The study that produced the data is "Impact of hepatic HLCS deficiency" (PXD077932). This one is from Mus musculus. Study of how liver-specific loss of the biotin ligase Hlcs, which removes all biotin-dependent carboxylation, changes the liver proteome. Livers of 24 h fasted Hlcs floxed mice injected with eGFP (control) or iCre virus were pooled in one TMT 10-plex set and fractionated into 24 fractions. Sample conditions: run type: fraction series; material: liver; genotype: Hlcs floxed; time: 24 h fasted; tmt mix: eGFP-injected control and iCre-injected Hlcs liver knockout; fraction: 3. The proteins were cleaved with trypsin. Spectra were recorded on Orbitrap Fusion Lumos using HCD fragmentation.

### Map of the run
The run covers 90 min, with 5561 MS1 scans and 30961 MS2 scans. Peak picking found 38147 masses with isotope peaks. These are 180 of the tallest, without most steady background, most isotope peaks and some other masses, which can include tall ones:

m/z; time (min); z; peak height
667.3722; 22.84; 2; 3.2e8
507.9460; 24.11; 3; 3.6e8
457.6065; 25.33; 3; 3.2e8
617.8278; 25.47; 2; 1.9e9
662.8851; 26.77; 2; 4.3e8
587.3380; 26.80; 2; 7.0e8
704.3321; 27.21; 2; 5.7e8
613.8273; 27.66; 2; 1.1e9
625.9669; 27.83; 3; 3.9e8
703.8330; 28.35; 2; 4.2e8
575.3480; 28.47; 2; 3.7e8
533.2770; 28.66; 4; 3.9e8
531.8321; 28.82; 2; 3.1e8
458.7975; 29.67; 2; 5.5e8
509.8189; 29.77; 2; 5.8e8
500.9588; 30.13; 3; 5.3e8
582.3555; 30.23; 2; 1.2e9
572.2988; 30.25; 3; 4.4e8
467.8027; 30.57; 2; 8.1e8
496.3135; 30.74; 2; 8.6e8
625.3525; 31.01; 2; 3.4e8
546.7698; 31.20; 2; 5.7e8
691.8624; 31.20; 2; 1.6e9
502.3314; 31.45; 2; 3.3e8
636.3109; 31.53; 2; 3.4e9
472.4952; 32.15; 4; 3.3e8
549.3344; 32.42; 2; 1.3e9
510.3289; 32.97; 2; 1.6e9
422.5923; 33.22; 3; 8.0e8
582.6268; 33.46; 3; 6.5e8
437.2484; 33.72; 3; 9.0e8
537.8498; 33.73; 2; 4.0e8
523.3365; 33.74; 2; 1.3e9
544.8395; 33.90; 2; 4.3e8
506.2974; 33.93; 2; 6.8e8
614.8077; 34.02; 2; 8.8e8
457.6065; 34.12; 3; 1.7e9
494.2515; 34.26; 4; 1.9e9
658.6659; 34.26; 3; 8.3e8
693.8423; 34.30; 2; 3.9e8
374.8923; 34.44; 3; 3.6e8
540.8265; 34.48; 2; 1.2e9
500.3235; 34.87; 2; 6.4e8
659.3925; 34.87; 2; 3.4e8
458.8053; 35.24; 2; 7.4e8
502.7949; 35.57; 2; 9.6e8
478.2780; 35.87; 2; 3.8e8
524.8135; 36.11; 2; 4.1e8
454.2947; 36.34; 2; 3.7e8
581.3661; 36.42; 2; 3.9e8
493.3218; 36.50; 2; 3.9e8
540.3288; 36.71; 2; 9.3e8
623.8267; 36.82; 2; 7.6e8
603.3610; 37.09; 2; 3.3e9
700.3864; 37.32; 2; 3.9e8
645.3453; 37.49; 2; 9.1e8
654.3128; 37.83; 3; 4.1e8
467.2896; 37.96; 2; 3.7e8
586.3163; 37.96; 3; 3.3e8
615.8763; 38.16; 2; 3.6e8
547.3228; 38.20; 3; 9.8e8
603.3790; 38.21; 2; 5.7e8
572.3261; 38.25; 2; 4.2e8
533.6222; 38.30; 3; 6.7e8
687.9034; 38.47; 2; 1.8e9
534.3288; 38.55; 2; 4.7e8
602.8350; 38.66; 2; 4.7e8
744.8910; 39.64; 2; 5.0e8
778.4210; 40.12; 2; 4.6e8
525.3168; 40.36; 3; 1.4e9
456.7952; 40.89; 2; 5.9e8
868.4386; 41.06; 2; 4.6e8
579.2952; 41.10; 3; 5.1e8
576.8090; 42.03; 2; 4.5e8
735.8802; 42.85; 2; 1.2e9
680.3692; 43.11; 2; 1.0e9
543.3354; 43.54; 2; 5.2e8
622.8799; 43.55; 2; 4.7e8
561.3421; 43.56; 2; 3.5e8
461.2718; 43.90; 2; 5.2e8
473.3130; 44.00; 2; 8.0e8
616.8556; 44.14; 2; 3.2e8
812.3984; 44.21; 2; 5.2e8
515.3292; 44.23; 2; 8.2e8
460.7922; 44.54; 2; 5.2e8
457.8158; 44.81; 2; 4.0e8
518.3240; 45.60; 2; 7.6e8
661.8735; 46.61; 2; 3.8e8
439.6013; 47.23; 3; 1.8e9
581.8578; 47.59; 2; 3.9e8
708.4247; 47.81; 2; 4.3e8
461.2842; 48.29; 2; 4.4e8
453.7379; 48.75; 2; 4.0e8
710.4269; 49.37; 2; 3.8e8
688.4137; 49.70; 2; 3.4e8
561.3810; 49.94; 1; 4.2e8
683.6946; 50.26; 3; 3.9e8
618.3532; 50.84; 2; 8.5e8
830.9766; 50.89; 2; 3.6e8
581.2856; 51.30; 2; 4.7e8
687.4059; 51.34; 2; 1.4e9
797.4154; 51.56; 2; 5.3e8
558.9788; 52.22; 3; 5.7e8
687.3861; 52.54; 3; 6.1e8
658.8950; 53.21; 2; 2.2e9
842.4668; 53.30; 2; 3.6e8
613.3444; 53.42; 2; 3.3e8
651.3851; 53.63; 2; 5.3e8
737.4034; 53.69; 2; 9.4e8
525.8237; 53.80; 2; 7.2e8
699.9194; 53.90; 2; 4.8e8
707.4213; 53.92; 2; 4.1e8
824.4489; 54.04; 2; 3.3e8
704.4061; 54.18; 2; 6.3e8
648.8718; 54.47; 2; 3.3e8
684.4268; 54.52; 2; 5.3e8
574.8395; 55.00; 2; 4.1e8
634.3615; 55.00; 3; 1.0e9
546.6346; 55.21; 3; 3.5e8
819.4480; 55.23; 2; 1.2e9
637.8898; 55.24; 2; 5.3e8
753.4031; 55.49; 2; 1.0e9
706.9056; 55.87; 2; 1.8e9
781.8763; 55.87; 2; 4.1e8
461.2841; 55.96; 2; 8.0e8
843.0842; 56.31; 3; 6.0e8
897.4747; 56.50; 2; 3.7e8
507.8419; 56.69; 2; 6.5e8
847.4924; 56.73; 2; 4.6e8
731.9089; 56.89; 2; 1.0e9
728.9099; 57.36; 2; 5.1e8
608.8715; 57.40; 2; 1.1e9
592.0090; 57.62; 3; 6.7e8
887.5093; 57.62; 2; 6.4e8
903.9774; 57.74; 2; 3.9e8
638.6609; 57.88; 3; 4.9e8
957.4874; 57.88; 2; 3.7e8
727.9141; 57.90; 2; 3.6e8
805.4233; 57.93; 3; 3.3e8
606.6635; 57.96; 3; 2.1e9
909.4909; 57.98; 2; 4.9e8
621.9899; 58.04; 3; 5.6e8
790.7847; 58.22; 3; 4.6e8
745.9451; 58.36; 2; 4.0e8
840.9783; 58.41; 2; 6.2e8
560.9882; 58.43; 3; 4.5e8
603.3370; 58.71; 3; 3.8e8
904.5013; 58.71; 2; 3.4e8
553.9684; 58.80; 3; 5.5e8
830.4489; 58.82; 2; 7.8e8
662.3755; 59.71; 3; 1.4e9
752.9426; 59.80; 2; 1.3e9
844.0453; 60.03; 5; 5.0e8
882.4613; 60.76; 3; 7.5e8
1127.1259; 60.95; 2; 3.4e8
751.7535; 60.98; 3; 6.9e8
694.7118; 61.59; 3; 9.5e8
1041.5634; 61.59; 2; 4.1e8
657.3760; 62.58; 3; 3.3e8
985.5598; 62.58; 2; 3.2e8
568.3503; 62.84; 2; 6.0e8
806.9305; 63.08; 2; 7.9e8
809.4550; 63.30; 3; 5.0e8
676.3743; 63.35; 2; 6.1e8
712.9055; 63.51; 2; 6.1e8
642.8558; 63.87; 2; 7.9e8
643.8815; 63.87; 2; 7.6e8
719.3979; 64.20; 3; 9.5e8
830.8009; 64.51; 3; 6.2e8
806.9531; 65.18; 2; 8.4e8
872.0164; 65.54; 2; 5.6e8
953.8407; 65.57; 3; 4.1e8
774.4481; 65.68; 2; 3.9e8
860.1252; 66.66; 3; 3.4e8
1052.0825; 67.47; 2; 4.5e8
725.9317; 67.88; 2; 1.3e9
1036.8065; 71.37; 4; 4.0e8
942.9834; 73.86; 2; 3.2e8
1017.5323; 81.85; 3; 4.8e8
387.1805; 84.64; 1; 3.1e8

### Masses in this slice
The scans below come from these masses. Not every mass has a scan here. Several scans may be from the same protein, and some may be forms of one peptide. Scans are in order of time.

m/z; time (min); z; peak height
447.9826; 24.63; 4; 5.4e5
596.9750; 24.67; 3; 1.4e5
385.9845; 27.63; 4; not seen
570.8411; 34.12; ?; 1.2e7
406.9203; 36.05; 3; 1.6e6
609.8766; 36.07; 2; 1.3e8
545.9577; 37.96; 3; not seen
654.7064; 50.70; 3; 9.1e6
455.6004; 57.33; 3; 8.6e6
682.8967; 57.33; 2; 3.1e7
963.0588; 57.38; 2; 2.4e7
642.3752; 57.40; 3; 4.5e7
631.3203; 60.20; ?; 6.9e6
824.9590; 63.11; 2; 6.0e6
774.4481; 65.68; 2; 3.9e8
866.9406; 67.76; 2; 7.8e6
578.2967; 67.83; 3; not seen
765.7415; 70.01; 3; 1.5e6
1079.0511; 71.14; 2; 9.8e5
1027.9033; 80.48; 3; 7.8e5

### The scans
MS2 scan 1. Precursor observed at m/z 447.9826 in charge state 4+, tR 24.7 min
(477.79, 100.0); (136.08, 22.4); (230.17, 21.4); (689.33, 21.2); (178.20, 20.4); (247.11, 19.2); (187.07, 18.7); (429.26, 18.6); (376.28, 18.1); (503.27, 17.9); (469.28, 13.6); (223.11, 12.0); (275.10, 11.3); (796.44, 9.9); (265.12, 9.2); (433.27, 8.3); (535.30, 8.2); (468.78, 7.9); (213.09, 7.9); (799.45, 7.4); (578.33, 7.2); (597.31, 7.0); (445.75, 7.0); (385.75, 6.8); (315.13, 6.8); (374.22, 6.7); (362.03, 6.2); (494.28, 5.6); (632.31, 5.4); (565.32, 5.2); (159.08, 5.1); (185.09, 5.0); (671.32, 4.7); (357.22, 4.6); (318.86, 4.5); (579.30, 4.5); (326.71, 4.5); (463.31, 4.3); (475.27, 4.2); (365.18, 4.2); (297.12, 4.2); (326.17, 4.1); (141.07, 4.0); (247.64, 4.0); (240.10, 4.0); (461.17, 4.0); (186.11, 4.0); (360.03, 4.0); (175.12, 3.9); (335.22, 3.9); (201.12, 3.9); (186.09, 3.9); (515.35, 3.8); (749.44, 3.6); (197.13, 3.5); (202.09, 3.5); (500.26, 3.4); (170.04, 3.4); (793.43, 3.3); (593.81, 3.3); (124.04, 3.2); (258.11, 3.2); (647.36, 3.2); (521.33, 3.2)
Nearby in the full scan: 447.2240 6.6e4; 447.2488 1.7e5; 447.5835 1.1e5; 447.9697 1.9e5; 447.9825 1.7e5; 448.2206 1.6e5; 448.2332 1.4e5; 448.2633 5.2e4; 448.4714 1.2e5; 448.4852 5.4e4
Rank 1: EYGEQIDPSTHRK(tmt) [99%]
From: Protein canopy homolog 2 (Cnpy2, Q9QXT0)
Ions assigned:
376.28: y1
335.22: y3²⁺
385.75: y4²⁺
429.26: y5²⁺
477.79: y6²⁺
318.86: y6³⁺
535.30: y7²⁺
515.35: y2-NH3
326.71: y3-NH3²⁺
468.78: y6-H2O²⁺
469.28: y6-NH3²⁺
647.36: y9-NH3²⁺
275.10: b2-H2O
461.17: b4-H2O
265.12: a2
159.08: int. GE-CO
185.09: int. PS
187.07: int. GE
213.09: int. DP
240.10: int. EQ-H2O
258.11: int. EQ
297.12: int. GEQ-H2O
315.13: int. GEQ
326.17: int. IDP
579.30: int. PSTHR
136.08: immonium Y
230.17: intact tag

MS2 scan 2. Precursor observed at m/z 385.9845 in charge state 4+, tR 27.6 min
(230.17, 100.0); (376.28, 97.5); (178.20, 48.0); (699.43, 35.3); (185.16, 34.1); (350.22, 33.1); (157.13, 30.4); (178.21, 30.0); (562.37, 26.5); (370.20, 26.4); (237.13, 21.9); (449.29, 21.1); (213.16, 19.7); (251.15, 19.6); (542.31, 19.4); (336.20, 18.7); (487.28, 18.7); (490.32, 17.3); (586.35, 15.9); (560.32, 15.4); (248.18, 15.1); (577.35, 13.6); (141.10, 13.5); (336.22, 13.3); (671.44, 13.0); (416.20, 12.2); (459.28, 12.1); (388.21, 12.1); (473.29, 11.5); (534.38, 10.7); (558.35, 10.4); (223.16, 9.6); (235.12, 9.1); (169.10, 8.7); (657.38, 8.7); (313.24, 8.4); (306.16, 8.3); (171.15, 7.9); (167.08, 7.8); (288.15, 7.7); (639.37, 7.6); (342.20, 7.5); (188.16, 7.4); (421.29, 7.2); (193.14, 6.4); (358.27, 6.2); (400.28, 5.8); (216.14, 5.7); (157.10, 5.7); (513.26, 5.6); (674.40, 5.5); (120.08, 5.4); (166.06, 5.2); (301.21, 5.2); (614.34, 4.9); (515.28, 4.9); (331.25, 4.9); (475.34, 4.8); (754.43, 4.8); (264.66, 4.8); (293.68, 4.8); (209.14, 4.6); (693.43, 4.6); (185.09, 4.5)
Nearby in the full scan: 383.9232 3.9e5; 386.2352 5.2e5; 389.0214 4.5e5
Rank 1: IVVHLHPAPSNK(tmt) [99%]
From: Vacuolar protein-sorting-associated protein 36 (Vps36, Q91XD6)
Ions assigned:
376.28: y1
490.32: y2
577.35: y3
674.40: y4
213.16: b2
449.29: b4
562.37: b5
699.43: b6
350.22: b6²⁺
358.27: y1-H2O
473.29: y2-NH3
560.32: y3-NH3
657.38: y4-NH3
216.14: b4-H2O²⁺
185.16: a2
421.29: a4
534.38: a5
671.44: a6
306.16: int. HPA
336.20: int. VVH
388.21: int. HLH
487.28: int. VHLH
230.17: intact tag

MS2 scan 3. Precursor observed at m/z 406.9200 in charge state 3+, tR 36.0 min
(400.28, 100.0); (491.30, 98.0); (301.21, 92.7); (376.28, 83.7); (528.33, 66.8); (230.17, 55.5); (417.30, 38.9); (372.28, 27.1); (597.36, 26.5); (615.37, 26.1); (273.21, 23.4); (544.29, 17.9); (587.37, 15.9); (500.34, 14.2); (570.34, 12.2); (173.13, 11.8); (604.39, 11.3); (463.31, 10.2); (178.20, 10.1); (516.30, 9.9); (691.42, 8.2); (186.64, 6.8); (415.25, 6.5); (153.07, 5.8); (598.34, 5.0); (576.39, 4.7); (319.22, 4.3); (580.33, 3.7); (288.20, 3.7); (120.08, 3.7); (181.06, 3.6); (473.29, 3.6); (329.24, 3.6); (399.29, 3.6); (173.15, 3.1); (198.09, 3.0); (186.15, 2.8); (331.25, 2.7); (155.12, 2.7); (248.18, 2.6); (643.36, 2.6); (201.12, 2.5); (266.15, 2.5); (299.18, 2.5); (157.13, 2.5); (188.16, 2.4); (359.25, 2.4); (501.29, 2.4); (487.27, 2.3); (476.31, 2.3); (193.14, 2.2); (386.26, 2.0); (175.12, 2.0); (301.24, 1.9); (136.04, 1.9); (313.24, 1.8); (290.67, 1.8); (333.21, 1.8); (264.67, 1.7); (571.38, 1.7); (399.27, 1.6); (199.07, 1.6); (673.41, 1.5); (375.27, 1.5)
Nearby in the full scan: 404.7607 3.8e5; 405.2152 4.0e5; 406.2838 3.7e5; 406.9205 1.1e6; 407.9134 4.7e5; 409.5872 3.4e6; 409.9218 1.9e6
Rank 1: (tmt)-AVQSLDK(tmt) [98%]
From: Actin-related protein 2/3 complex subunit 5 (Arpc5, Q9CPW4)
Ions assigned:
376.28: y1
491.30: y2
604.39: y3
691.42: y4
301.21: b1
400.28: b2
528.33: b3
615.37: b4
359.25: y1-NH3
473.29: y2-H2O
673.41: y4-H2O
597.36: b4-H2O
598.34: b4-NH3
273.21: a1
372.28: a2
500.34: a3
587.37: a4
173.13: int. SL-CO
201.12: int. SL
230.17: intact tag

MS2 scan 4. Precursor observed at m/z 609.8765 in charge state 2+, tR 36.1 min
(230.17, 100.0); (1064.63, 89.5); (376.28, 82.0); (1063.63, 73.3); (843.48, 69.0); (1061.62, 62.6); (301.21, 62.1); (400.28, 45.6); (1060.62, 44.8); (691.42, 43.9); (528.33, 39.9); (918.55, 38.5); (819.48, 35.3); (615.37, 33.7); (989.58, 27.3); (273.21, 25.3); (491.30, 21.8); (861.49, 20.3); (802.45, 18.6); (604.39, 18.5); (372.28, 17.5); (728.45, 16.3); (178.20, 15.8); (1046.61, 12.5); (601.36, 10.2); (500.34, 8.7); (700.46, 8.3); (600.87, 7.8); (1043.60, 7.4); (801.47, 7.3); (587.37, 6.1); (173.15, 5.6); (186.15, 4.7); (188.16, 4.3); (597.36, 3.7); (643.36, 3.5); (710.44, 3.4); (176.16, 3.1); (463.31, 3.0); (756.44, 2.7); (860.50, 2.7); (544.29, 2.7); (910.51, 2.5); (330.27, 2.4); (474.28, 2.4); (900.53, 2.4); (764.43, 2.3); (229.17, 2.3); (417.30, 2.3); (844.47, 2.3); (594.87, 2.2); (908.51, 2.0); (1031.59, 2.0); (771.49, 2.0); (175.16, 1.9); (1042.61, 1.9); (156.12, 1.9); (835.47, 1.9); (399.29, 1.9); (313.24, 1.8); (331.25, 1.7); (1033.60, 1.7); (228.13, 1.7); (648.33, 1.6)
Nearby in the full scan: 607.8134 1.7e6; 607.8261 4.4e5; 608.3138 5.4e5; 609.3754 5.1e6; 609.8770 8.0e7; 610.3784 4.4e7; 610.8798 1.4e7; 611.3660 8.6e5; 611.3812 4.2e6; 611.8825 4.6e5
Same neutral mass as scan 3, at another charge and at about the same time. The peaks in common include scan 3's b1, b2, b3, b4, y1, y2, y3 and y4.
Rank 1: (tmt)-AVQSLDK(tmt) [99%]
From: Actin-related protein 2/3 complex subunit 5 (Arpc5, Q9CPW4)
Ions assigned:
376.28: y1
491.30: y2
604.39: y3
691.42: y4
819.48: y5
918.55: y6
301.21: b1
400.28: b2
528.33: b3
615.37: b4
728.45: b5
843.48: b6
474.28: y2-NH3
801.47: y5-H2O
802.45: y5-NH3
900.53: y6-H2O
597.36: b4-H2O
710.44: b5-H2O
273.21: a1
372.28: a2
500.34: a3
587.37: a4
700.46: a5
600.87: prec-H2O²⁺
601.36: prec-NH3²⁺
228.13: int. VQ
230.17: intact tag

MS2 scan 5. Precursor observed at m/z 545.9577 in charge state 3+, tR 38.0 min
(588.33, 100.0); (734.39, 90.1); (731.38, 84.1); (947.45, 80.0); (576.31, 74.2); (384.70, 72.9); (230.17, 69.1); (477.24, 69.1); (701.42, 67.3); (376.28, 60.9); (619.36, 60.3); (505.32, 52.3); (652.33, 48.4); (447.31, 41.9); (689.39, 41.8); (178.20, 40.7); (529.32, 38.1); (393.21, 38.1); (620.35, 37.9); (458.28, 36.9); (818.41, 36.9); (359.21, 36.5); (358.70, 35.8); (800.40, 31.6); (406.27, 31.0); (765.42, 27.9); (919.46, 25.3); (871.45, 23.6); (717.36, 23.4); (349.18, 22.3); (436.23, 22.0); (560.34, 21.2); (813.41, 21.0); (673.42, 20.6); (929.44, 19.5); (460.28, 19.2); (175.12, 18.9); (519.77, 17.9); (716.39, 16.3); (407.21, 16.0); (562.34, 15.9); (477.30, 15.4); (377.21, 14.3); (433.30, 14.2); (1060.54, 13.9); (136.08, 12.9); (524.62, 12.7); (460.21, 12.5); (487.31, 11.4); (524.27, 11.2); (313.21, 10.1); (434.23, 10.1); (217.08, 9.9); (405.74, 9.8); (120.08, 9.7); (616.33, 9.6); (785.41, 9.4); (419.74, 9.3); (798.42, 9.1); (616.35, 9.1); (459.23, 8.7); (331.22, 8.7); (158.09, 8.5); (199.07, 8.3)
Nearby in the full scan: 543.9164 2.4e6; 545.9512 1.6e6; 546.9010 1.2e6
Rank 1: (tmt)-M(ox)FQLHNDEK(tmt) [99%]
From: Acyl-coenzyme A thioesterase 9, mitochondrial (Acot9, Q9R0X4)
Ions assigned:
376.28: y1
505.32: y2
620.35: y3
734.39: y4
871.45: y5
436.23: y5²⁺
377.21: b1
524.27: b2
652.33: b3
765.42: b4
487.31: y2-H2O
717.36: y4-NH3
460.28: b2-CH4SO
588.33: b3-CH4SO
701.42: b4-CH4SO
524.62: prec-CH4SO³⁺
120.08: immonium F
230.17: intact tag

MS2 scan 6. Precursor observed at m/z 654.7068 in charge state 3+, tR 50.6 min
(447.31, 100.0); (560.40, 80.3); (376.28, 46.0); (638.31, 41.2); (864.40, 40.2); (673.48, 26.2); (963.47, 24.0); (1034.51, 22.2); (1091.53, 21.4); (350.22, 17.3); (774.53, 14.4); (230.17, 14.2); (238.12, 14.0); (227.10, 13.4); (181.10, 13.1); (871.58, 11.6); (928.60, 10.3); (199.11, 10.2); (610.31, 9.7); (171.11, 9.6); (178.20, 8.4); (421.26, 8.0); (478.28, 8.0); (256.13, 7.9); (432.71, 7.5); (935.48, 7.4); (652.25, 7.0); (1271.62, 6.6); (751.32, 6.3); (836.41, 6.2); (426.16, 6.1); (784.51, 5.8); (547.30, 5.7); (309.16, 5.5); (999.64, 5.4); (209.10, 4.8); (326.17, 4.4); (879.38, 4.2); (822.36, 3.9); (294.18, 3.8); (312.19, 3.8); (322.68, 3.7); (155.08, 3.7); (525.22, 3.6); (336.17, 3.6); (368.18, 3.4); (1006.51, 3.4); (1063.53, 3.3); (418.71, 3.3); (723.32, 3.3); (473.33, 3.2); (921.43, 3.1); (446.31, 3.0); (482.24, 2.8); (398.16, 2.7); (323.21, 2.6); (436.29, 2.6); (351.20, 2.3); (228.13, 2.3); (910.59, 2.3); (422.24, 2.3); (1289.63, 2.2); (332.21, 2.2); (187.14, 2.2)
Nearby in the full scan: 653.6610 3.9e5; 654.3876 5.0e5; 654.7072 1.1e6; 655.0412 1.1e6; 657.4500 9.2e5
Rank 1: IVHAGC(cam)PEVAGPTLLAK(tmt) [99%]
From: Trans-L-3-hydroxyproline dehydratase (L3hypdh, Q9CXA2)
Ions assigned:
376.28: y1
447.31: y2
560.40: y3
673.48: y4
774.53: y5
871.58: y6
436.29: y6²⁺
928.60: y7
999.64: y8
350.22: b3
421.26: b4
478.28: b5
638.31: b6
368.18: b7²⁺
864.40: b8
432.71: b8²⁺
963.47: b9
482.24: b9²⁺
1034.51: b10
1091.53: b11
1289.63: b13
910.59: y7-H2O
332.21: b3-H2O
1271.62: b13-H2O
610.31: a6
836.41: a8
935.48: a9
1006.51: a10
1063.53: a11
155.08: int. GP
171.11: int. VA
181.10: int. PT-H2O
199.11: int. PT
209.10: int. HA
227.10: int. PE
228.13: int. VAG
238.12: int. GPT-H2O
256.13: int. GPT
294.18: int. PTL-H2O
312.19: int. PTL
326.17: int. PEV
426.16: int. HAGC(cam)
230.17: intact tag

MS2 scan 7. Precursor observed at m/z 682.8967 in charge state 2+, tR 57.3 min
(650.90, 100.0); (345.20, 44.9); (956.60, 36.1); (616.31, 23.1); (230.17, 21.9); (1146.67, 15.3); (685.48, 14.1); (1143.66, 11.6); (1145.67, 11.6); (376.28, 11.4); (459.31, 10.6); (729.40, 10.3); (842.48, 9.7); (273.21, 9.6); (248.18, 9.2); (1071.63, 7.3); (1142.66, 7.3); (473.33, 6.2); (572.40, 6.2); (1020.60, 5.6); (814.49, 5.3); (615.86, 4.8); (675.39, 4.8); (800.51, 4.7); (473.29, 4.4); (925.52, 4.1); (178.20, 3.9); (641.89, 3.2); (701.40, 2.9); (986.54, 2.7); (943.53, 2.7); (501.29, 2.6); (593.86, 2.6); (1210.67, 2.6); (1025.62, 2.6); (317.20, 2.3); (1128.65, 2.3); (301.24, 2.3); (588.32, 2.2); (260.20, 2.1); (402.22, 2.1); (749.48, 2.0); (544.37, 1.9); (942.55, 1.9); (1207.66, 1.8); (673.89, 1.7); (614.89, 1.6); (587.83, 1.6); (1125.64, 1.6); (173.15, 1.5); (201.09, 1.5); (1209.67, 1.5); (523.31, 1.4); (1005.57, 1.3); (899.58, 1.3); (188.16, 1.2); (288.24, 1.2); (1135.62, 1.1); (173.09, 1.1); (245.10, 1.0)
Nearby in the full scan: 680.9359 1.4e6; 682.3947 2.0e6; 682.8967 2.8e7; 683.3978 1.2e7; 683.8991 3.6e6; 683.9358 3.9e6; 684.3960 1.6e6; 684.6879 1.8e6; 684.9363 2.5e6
Rank 1: (tmt)-N(deam)GVDLLM(ox)K(tmt) [99%]
From: Actin-related protein 2/3 complex subunit 5 (Arpc5, Q9CPW4)
Ions assigned:
376.28: y1
523.31: y2
749.48: y4
1020.60: y7
345.20: b1
402.22: b2
501.29: b3
616.31: b4
729.40: b5
842.48: b6
459.31: y2-CH4SO
572.40: y3-CH4SO
685.48: y4-CH4SO
800.51: y5-CH4SO
899.58: y6-CH4SO
956.60: y7-CH4SO
925.52: b7-CH4SO
317.20: a1
473.29: a3
588.32: a4
701.40: a5
814.49: a6
650.90: prec-CH4SO²⁺
673.89: prec-H2O²⁺
230.17: intact tag

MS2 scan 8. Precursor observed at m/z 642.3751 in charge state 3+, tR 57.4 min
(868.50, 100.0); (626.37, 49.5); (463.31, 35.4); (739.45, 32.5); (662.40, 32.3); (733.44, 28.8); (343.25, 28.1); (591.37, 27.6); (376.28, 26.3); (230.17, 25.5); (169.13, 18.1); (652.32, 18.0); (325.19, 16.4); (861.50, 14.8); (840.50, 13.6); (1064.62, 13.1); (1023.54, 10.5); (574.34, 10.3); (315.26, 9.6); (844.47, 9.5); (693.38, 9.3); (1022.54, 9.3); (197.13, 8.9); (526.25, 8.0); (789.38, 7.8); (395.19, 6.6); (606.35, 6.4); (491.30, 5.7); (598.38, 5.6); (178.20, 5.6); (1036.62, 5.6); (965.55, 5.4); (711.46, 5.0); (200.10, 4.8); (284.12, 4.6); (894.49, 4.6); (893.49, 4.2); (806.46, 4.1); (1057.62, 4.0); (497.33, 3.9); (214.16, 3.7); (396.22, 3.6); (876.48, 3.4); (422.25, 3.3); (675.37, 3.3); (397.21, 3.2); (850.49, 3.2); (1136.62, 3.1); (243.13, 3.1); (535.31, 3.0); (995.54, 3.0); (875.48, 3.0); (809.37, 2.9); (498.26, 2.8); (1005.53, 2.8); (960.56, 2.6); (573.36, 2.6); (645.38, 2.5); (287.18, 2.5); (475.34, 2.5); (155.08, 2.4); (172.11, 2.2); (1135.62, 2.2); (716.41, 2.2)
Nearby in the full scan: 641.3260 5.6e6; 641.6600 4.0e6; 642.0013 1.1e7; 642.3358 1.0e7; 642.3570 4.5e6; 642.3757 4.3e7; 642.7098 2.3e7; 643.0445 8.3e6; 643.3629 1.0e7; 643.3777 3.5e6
Rank 1: (tmt)-LPGELEPVQAAQSK(tmt) [99%]
From: Eukaryotic translation initiation factor 3 subunit G (Eif3g, Q9Z1D1)
Ions assigned:
376.28: y1
463.31: y2
591.37: y3
662.40: y4
733.44: y5
861.50: y6
960.56: y7
1057.62: y8
343.25: b1
497.33: b3
626.37: b4
739.45: b5
868.50: b6
965.55: b7
1064.62: b8
573.36: y3-H2O
574.34: y3-NH3
287.18: y3-H2O²⁺
645.38: y4-NH3
716.41: y5-NH3
844.47: y6-NH3
422.25: y6-H2O²⁺
850.49: b6-H2O
315.26: a1
598.38: a4
711.46: a5
840.50: a6
1036.62: a8
155.08: int. PG
169.13: int. PV-CO
172.11: int. QA-CO
197.13: int. PV
200.10: int. QA
243.13: int. EL
284.12: int. PGE
325.19: int. PVQ
396.22: int. PVQA
397.21: int. PGEL
526.25: int. PGELE
230.17: intact tag

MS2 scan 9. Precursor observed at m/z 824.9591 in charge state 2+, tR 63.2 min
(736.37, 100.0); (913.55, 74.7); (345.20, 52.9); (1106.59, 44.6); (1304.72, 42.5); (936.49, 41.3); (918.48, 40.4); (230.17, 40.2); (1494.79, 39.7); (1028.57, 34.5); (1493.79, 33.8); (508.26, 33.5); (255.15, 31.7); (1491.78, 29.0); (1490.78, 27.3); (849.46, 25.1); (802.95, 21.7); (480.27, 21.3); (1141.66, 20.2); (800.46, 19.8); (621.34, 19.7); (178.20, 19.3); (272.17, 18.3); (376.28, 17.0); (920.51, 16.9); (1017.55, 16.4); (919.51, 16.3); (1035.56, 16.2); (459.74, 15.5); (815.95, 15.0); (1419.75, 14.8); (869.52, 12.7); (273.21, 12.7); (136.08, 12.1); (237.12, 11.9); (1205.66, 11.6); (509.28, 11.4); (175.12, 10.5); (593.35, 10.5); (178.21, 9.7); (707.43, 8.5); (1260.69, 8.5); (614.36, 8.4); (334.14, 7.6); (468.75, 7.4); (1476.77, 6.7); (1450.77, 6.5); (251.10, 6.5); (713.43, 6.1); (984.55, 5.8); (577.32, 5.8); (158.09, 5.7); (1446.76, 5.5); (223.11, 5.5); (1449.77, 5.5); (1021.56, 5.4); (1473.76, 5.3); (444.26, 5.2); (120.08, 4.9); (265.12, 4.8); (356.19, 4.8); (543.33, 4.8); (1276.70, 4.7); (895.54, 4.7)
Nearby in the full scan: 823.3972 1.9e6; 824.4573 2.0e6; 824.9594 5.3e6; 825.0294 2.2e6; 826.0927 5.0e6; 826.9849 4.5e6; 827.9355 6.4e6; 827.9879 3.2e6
Rank 1: (tmt)-DYIDISVAVATPR [99%]
From: Dihydrolipoyllysine-residue succinyltransferase component of 2-oxoglutarate dehydrogenase complex, mitochondrial (Dlst, Q9D2G2)
Ions assigned:
175.12: y1
272.17: y2
444.26: y4
543.33: y5
614.36: y6
713.43: y7
800.46: y8
913.55: y9
1028.57: y10
1141.66: y11
1304.72: y12
345.20: b1
508.26: b2
621.34: b3
736.37: b4
849.46: b5
936.49: b6
1035.56: b7
1106.59: b8
1205.66: b9
1276.70: b10
158.09: y1-NH3
255.15: y2-NH3
356.19: y3-NH3
895.54: y9-H2O
918.48: b6-H2O
1017.55: b7-H2O
480.27: a2
593.35: a3
815.95: prec-H2O²⁺
136.08: immonium Y
230.17: intact tag

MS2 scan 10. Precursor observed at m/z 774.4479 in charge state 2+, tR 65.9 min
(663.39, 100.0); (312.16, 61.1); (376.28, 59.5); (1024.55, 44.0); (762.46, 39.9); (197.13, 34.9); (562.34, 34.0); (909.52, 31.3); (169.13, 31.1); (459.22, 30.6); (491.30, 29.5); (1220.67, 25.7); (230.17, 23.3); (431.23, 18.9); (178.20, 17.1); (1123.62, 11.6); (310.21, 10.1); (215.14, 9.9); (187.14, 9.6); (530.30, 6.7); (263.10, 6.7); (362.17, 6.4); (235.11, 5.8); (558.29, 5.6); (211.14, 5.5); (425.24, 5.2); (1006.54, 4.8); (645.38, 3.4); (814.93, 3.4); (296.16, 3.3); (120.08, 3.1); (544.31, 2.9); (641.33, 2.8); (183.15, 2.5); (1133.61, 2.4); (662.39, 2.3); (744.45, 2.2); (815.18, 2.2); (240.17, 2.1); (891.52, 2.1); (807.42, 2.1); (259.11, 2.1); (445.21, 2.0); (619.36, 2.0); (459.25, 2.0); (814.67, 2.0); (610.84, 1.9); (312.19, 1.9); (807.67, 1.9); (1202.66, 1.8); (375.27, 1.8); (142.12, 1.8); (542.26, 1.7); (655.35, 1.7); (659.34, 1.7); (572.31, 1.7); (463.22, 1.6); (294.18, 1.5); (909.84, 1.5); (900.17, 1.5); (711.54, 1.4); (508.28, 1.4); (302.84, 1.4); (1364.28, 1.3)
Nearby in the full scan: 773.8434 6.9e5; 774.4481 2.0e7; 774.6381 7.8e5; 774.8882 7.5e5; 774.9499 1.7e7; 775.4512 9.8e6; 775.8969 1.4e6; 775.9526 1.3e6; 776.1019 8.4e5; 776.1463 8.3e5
Rank 1: unknown

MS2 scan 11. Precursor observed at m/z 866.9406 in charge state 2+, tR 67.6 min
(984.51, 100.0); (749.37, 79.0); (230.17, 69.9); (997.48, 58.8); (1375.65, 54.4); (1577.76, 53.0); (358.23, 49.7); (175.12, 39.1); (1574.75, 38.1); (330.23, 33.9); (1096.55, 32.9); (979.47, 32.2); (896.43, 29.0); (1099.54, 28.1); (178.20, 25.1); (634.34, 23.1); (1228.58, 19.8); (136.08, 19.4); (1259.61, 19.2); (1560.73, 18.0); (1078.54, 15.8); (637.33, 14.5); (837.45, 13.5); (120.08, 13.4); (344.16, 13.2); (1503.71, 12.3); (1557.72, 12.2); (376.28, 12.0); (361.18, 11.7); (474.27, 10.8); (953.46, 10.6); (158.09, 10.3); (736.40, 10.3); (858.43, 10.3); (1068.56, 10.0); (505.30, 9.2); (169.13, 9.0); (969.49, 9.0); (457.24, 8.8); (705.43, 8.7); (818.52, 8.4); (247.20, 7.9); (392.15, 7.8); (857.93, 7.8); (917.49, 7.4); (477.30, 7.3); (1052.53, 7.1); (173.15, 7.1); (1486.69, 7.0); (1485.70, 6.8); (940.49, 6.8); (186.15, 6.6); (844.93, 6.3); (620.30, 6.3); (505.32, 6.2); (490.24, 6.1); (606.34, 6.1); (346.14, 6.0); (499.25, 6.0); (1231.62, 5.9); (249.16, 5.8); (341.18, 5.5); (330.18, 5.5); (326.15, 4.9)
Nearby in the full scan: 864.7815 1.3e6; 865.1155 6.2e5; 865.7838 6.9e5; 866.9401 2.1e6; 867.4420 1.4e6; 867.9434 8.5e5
Rank 1: (tmt)-QFEDFTVYLGER [99%]
From: Ceruloplasmin (Cp, Q61147)
Ions assigned:
175.12: y1
361.18: y3
474.27: y4
637.33: y5
736.40: y6
837.45: y7
984.51: y8
1099.54: y9
1228.58: y10
1375.65: y11
358.23: b1
505.30: b2
634.34: b3
749.37: b4
896.43: b5
997.48: b6
1096.55: b7
1259.61: b8
158.09: y1-NH3
344.16: y3-NH3
457.24: y4-NH3
620.30: y5-NH3
979.47: b6-H2O
1078.54: b7-H2O
330.23: a1
477.30: a2
606.34: a3
969.49: a6
1068.56: a7
1231.62: a8
857.93: prec-H2O²⁺
858.43: prec-NH3²⁺
392.15: int. FED
120.08: immonium F
136.08: immonium Y
230.17: intact tag

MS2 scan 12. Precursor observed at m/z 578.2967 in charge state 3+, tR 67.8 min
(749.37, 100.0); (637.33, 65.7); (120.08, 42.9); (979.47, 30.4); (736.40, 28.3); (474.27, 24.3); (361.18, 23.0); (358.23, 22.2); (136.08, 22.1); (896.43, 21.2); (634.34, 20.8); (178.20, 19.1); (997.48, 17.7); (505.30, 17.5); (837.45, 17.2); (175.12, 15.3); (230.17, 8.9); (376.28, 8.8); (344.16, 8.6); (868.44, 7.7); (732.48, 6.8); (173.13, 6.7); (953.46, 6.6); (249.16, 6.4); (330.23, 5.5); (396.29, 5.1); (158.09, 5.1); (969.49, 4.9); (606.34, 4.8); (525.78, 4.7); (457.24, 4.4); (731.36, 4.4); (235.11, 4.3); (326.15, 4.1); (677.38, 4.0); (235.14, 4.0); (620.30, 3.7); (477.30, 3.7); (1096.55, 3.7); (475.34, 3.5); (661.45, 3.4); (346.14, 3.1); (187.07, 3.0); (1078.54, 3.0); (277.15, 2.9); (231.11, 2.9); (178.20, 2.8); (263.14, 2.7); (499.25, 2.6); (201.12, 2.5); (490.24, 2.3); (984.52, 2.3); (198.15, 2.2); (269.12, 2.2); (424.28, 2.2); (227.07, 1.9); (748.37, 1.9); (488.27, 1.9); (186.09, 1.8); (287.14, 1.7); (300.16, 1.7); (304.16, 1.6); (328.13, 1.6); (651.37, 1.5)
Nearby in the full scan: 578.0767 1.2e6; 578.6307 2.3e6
Same neutral mass as scan 11, at another charge and at about the same time. Recurring here: scan 11's b7, y1, y3, y4, y5, y6, y7 and y8.
Rank 1: (tmt)-QFEDFTVYLGER [99%]
From: Ceruloplasmin (Cp, Q61147)
Ions assigned:
175.12: y1
304.16: y2
361.18: y3
474.27: y4
637.33: y5
736.40: y6
837.45: y7
984.52: y8
358.23: b1
505.30: b2
634.34: b3
749.37: b4
896.43: b5
997.48: b6
1096.55: b7
158.09: y1-NH3
287.14: y2-NH3
344.16: y3-NH3
457.24: y4-NH3
620.30: y5-NH3
488.27: b2-NH3
731.36: b4-H2O
979.47: b6-H2O
1078.54: b7-H2O
330.23: a1
477.30: a2
606.34: a3
868.44: a5
969.49: a6
173.13: int. TV-CO
187.07: int. GE
201.12: int. TV
235.14: int. VY-CO
249.16: int. YL-CO
263.14: int. VY
277.15: int. YL
300.16: int. LGE
120.08: immonium F
136.08: immonium Y
230.17: intact tag

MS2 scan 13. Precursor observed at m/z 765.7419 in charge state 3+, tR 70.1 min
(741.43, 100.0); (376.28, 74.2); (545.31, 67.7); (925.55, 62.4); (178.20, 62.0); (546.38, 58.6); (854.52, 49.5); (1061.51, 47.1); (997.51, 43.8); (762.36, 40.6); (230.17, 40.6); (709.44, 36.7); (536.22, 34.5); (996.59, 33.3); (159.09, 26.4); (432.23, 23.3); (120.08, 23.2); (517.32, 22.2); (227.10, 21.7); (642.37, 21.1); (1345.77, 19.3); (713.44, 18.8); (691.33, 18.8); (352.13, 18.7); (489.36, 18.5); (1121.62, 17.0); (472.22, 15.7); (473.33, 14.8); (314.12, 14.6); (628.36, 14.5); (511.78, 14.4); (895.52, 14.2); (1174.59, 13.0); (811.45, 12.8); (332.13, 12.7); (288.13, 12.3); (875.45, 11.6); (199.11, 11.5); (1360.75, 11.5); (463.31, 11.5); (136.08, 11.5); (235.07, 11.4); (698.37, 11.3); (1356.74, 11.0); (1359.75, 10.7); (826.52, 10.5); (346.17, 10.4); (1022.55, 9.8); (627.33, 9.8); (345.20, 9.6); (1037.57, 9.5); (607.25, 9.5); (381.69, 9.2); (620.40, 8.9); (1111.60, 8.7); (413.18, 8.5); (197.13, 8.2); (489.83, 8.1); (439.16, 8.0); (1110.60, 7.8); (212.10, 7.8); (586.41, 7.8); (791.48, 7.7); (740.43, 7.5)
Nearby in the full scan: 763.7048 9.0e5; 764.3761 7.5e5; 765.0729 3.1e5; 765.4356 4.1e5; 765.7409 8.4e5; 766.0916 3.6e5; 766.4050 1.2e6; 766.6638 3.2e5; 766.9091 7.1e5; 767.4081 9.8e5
Rank 1: (tmt)-AM(ox)QDALADLPEWYGIK(tmt) [99%]
From: Probable leucine--tRNA ligase, mitochondrial (Lars2, Q8VDC0)
Ions assigned:
376.28: y1
489.36: y2
546.38: y3
709.44: y4
895.52: y5
1121.62: y7
691.33: b4
762.36: b5
875.45: b6
1061.51: b8
1174.59: b9
627.33: b4-CH4SO
698.37: b5-CH4SO
811.45: b6-CH4SO
997.51: b8-CH4SO
1110.60: b9-CH4SO
413.18: int. PEW
536.22: int. EWYG
136.08: immonium Y
159.09: immonium W
230.17: intact tag
1111.60: b9-CH4SO iso1

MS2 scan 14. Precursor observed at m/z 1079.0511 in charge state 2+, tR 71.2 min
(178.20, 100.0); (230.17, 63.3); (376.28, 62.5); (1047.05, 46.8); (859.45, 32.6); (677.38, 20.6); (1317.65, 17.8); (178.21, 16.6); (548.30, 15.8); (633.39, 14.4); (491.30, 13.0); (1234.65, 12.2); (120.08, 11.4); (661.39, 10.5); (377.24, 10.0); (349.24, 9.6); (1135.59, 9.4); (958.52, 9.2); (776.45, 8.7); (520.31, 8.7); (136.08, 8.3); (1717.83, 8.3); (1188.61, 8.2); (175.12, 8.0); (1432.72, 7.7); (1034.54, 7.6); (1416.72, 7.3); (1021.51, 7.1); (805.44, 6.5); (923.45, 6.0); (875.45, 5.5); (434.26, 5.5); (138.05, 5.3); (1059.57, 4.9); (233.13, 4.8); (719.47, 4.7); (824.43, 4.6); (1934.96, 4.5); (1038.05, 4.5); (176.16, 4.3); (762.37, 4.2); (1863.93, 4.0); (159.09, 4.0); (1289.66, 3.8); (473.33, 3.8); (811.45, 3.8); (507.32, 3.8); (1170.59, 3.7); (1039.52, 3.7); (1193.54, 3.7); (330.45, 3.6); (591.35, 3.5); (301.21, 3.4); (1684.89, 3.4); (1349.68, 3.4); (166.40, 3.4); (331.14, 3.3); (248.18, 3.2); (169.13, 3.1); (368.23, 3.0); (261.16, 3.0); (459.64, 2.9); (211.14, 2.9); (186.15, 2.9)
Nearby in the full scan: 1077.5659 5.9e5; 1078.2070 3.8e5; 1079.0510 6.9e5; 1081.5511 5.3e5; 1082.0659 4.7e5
Rank 1: (tmt)-FGNLM(ox)DVTEEVWDK(tmt) [99%]
From: Dehydrogenase/reductase SDR family member 4 (Dhrs4, Q99LB2)
Ions assigned:
376.28: y1
491.30: y2
677.38: y3
776.45: y4
1034.54: y6
1135.59: y7
1234.65: y8
1349.68: y9
377.24: b1
434.26: b2
548.30: b3
661.39: b4
923.45: b6
1432.72: y10-CH4SO
859.45: b6-CH4SO
958.52: b7-CH4SO
1059.57: b8-CH4SO
1188.61: b9-CH4SO
1317.65: b10-CH4SO
1416.72: b11-CH4SO
1717.83: b13-CH4SO
349.24: a1
520.31: a3
633.39: a4
1047.05: prec-CH4SO²⁺
120.08: immonium F
159.09: immonium W
230.17: intact tag

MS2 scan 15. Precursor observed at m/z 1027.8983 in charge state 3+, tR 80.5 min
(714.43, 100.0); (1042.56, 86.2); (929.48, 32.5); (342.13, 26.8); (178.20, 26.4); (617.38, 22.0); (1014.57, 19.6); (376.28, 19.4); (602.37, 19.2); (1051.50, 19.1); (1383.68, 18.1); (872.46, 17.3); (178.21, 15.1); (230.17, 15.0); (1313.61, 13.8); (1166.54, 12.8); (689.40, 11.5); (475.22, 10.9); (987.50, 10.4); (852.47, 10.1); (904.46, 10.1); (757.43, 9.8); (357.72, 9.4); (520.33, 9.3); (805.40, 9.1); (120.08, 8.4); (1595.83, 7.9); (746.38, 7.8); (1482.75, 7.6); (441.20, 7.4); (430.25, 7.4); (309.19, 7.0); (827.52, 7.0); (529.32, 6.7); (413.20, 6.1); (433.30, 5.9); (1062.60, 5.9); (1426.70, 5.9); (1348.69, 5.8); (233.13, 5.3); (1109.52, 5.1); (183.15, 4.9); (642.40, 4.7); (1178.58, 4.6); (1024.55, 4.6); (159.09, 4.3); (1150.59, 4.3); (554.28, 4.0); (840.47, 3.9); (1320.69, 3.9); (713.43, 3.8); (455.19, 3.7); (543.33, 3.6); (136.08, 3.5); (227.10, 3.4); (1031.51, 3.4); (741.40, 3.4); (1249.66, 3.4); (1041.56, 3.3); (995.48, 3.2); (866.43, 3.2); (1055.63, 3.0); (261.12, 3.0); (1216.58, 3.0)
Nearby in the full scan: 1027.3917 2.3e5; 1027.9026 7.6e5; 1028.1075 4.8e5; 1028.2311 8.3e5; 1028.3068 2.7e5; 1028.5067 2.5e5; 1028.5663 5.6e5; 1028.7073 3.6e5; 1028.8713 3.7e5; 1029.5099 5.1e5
Rank 1: (tmt)-AEVLDDGLPEDVLFGNLDLLPPSGK(tmt) [99%]
From: Cell cycle and apoptosis regulator protein 2 (Ccar2, Q8VDP4)
Ions assigned:
376.28: y1
433.30: y2
520.33: y3
617.38: y4
309.19: y4²⁺
714.43: y5
357.72: y5²⁺
827.52: y6
1055.63: y8
430.25: b2
529.32: b3
642.40: b4
757.43: b5
872.46: b6
929.48: b7
1042.56: b8
1383.68: b11
1482.75: b12
1595.83: b13
1024.55: b8-H2O
1014.57: a8
227.10: int. PE
342.13: int. PED
441.20: int. PEDV
554.28: int. PEDVL
120.08: immonium F
230.17: intact tag

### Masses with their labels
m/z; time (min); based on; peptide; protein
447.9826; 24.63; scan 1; EYGEQIDPSTHRK(tmt); Cnpy2
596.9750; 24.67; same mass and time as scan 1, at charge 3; EYGEQIDPSTHRK(tmt); Cnpy2
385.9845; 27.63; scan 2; IVVHLHPAPSNK(tmt); Vps36
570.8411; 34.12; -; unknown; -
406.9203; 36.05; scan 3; (tmt)-AVQSLDK(tmt); Arpc5
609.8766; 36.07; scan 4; (tmt)-AVQSLDK(tmt); Arpc5
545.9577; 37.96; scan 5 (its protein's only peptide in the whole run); (tmt)-M(ox)FQLHNDEK(tmt); Acot9 (rests on one peptide)
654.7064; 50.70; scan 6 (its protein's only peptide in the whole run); IVHAGC(cam)PEVAGPTLLAK(tmt); L3hypdh (rests on one peptide)
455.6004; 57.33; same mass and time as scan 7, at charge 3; (tmt)-N(deam)GVDLLM(ox)K(tmt); Arpc5
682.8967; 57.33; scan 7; (tmt)-N(deam)GVDLLM(ox)K(tmt); Arpc5
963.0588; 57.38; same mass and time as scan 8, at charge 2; (tmt)-LPGELEPVQAAQSK(tmt); Eif3g
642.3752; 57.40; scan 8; (tmt)-LPGELEPVQAAQSK(tmt); Eif3g
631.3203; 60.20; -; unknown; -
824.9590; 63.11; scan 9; (tmt)-DYIDISVAVATPR; Dlst
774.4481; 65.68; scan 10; unknown; -
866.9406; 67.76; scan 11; (tmt)-QFEDFTVYLGER; Cp
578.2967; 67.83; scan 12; (tmt)-QFEDFTVYLGER; Cp
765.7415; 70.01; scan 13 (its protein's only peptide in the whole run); (tmt)-AM(ox)QDALADLPEWYGIK(tmt); Lars2 (rests on one peptide)
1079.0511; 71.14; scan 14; (tmt)-FGNLM(ox)DVTEEVWDK(tmt); Dhrs4
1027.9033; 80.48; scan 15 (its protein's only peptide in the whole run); (tmt)-AEVLDDGLPEDVLFGNLDLLPPSGK(tmt); Ccar2 (rests on one peptide)

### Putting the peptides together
- Scans 3, 4 and 7: 2 peptides of Actin-related protein 2/3 complex subunit 5 (Arpc5, Q9CPW4). These scans cover residues 94-108 of its 151 residues.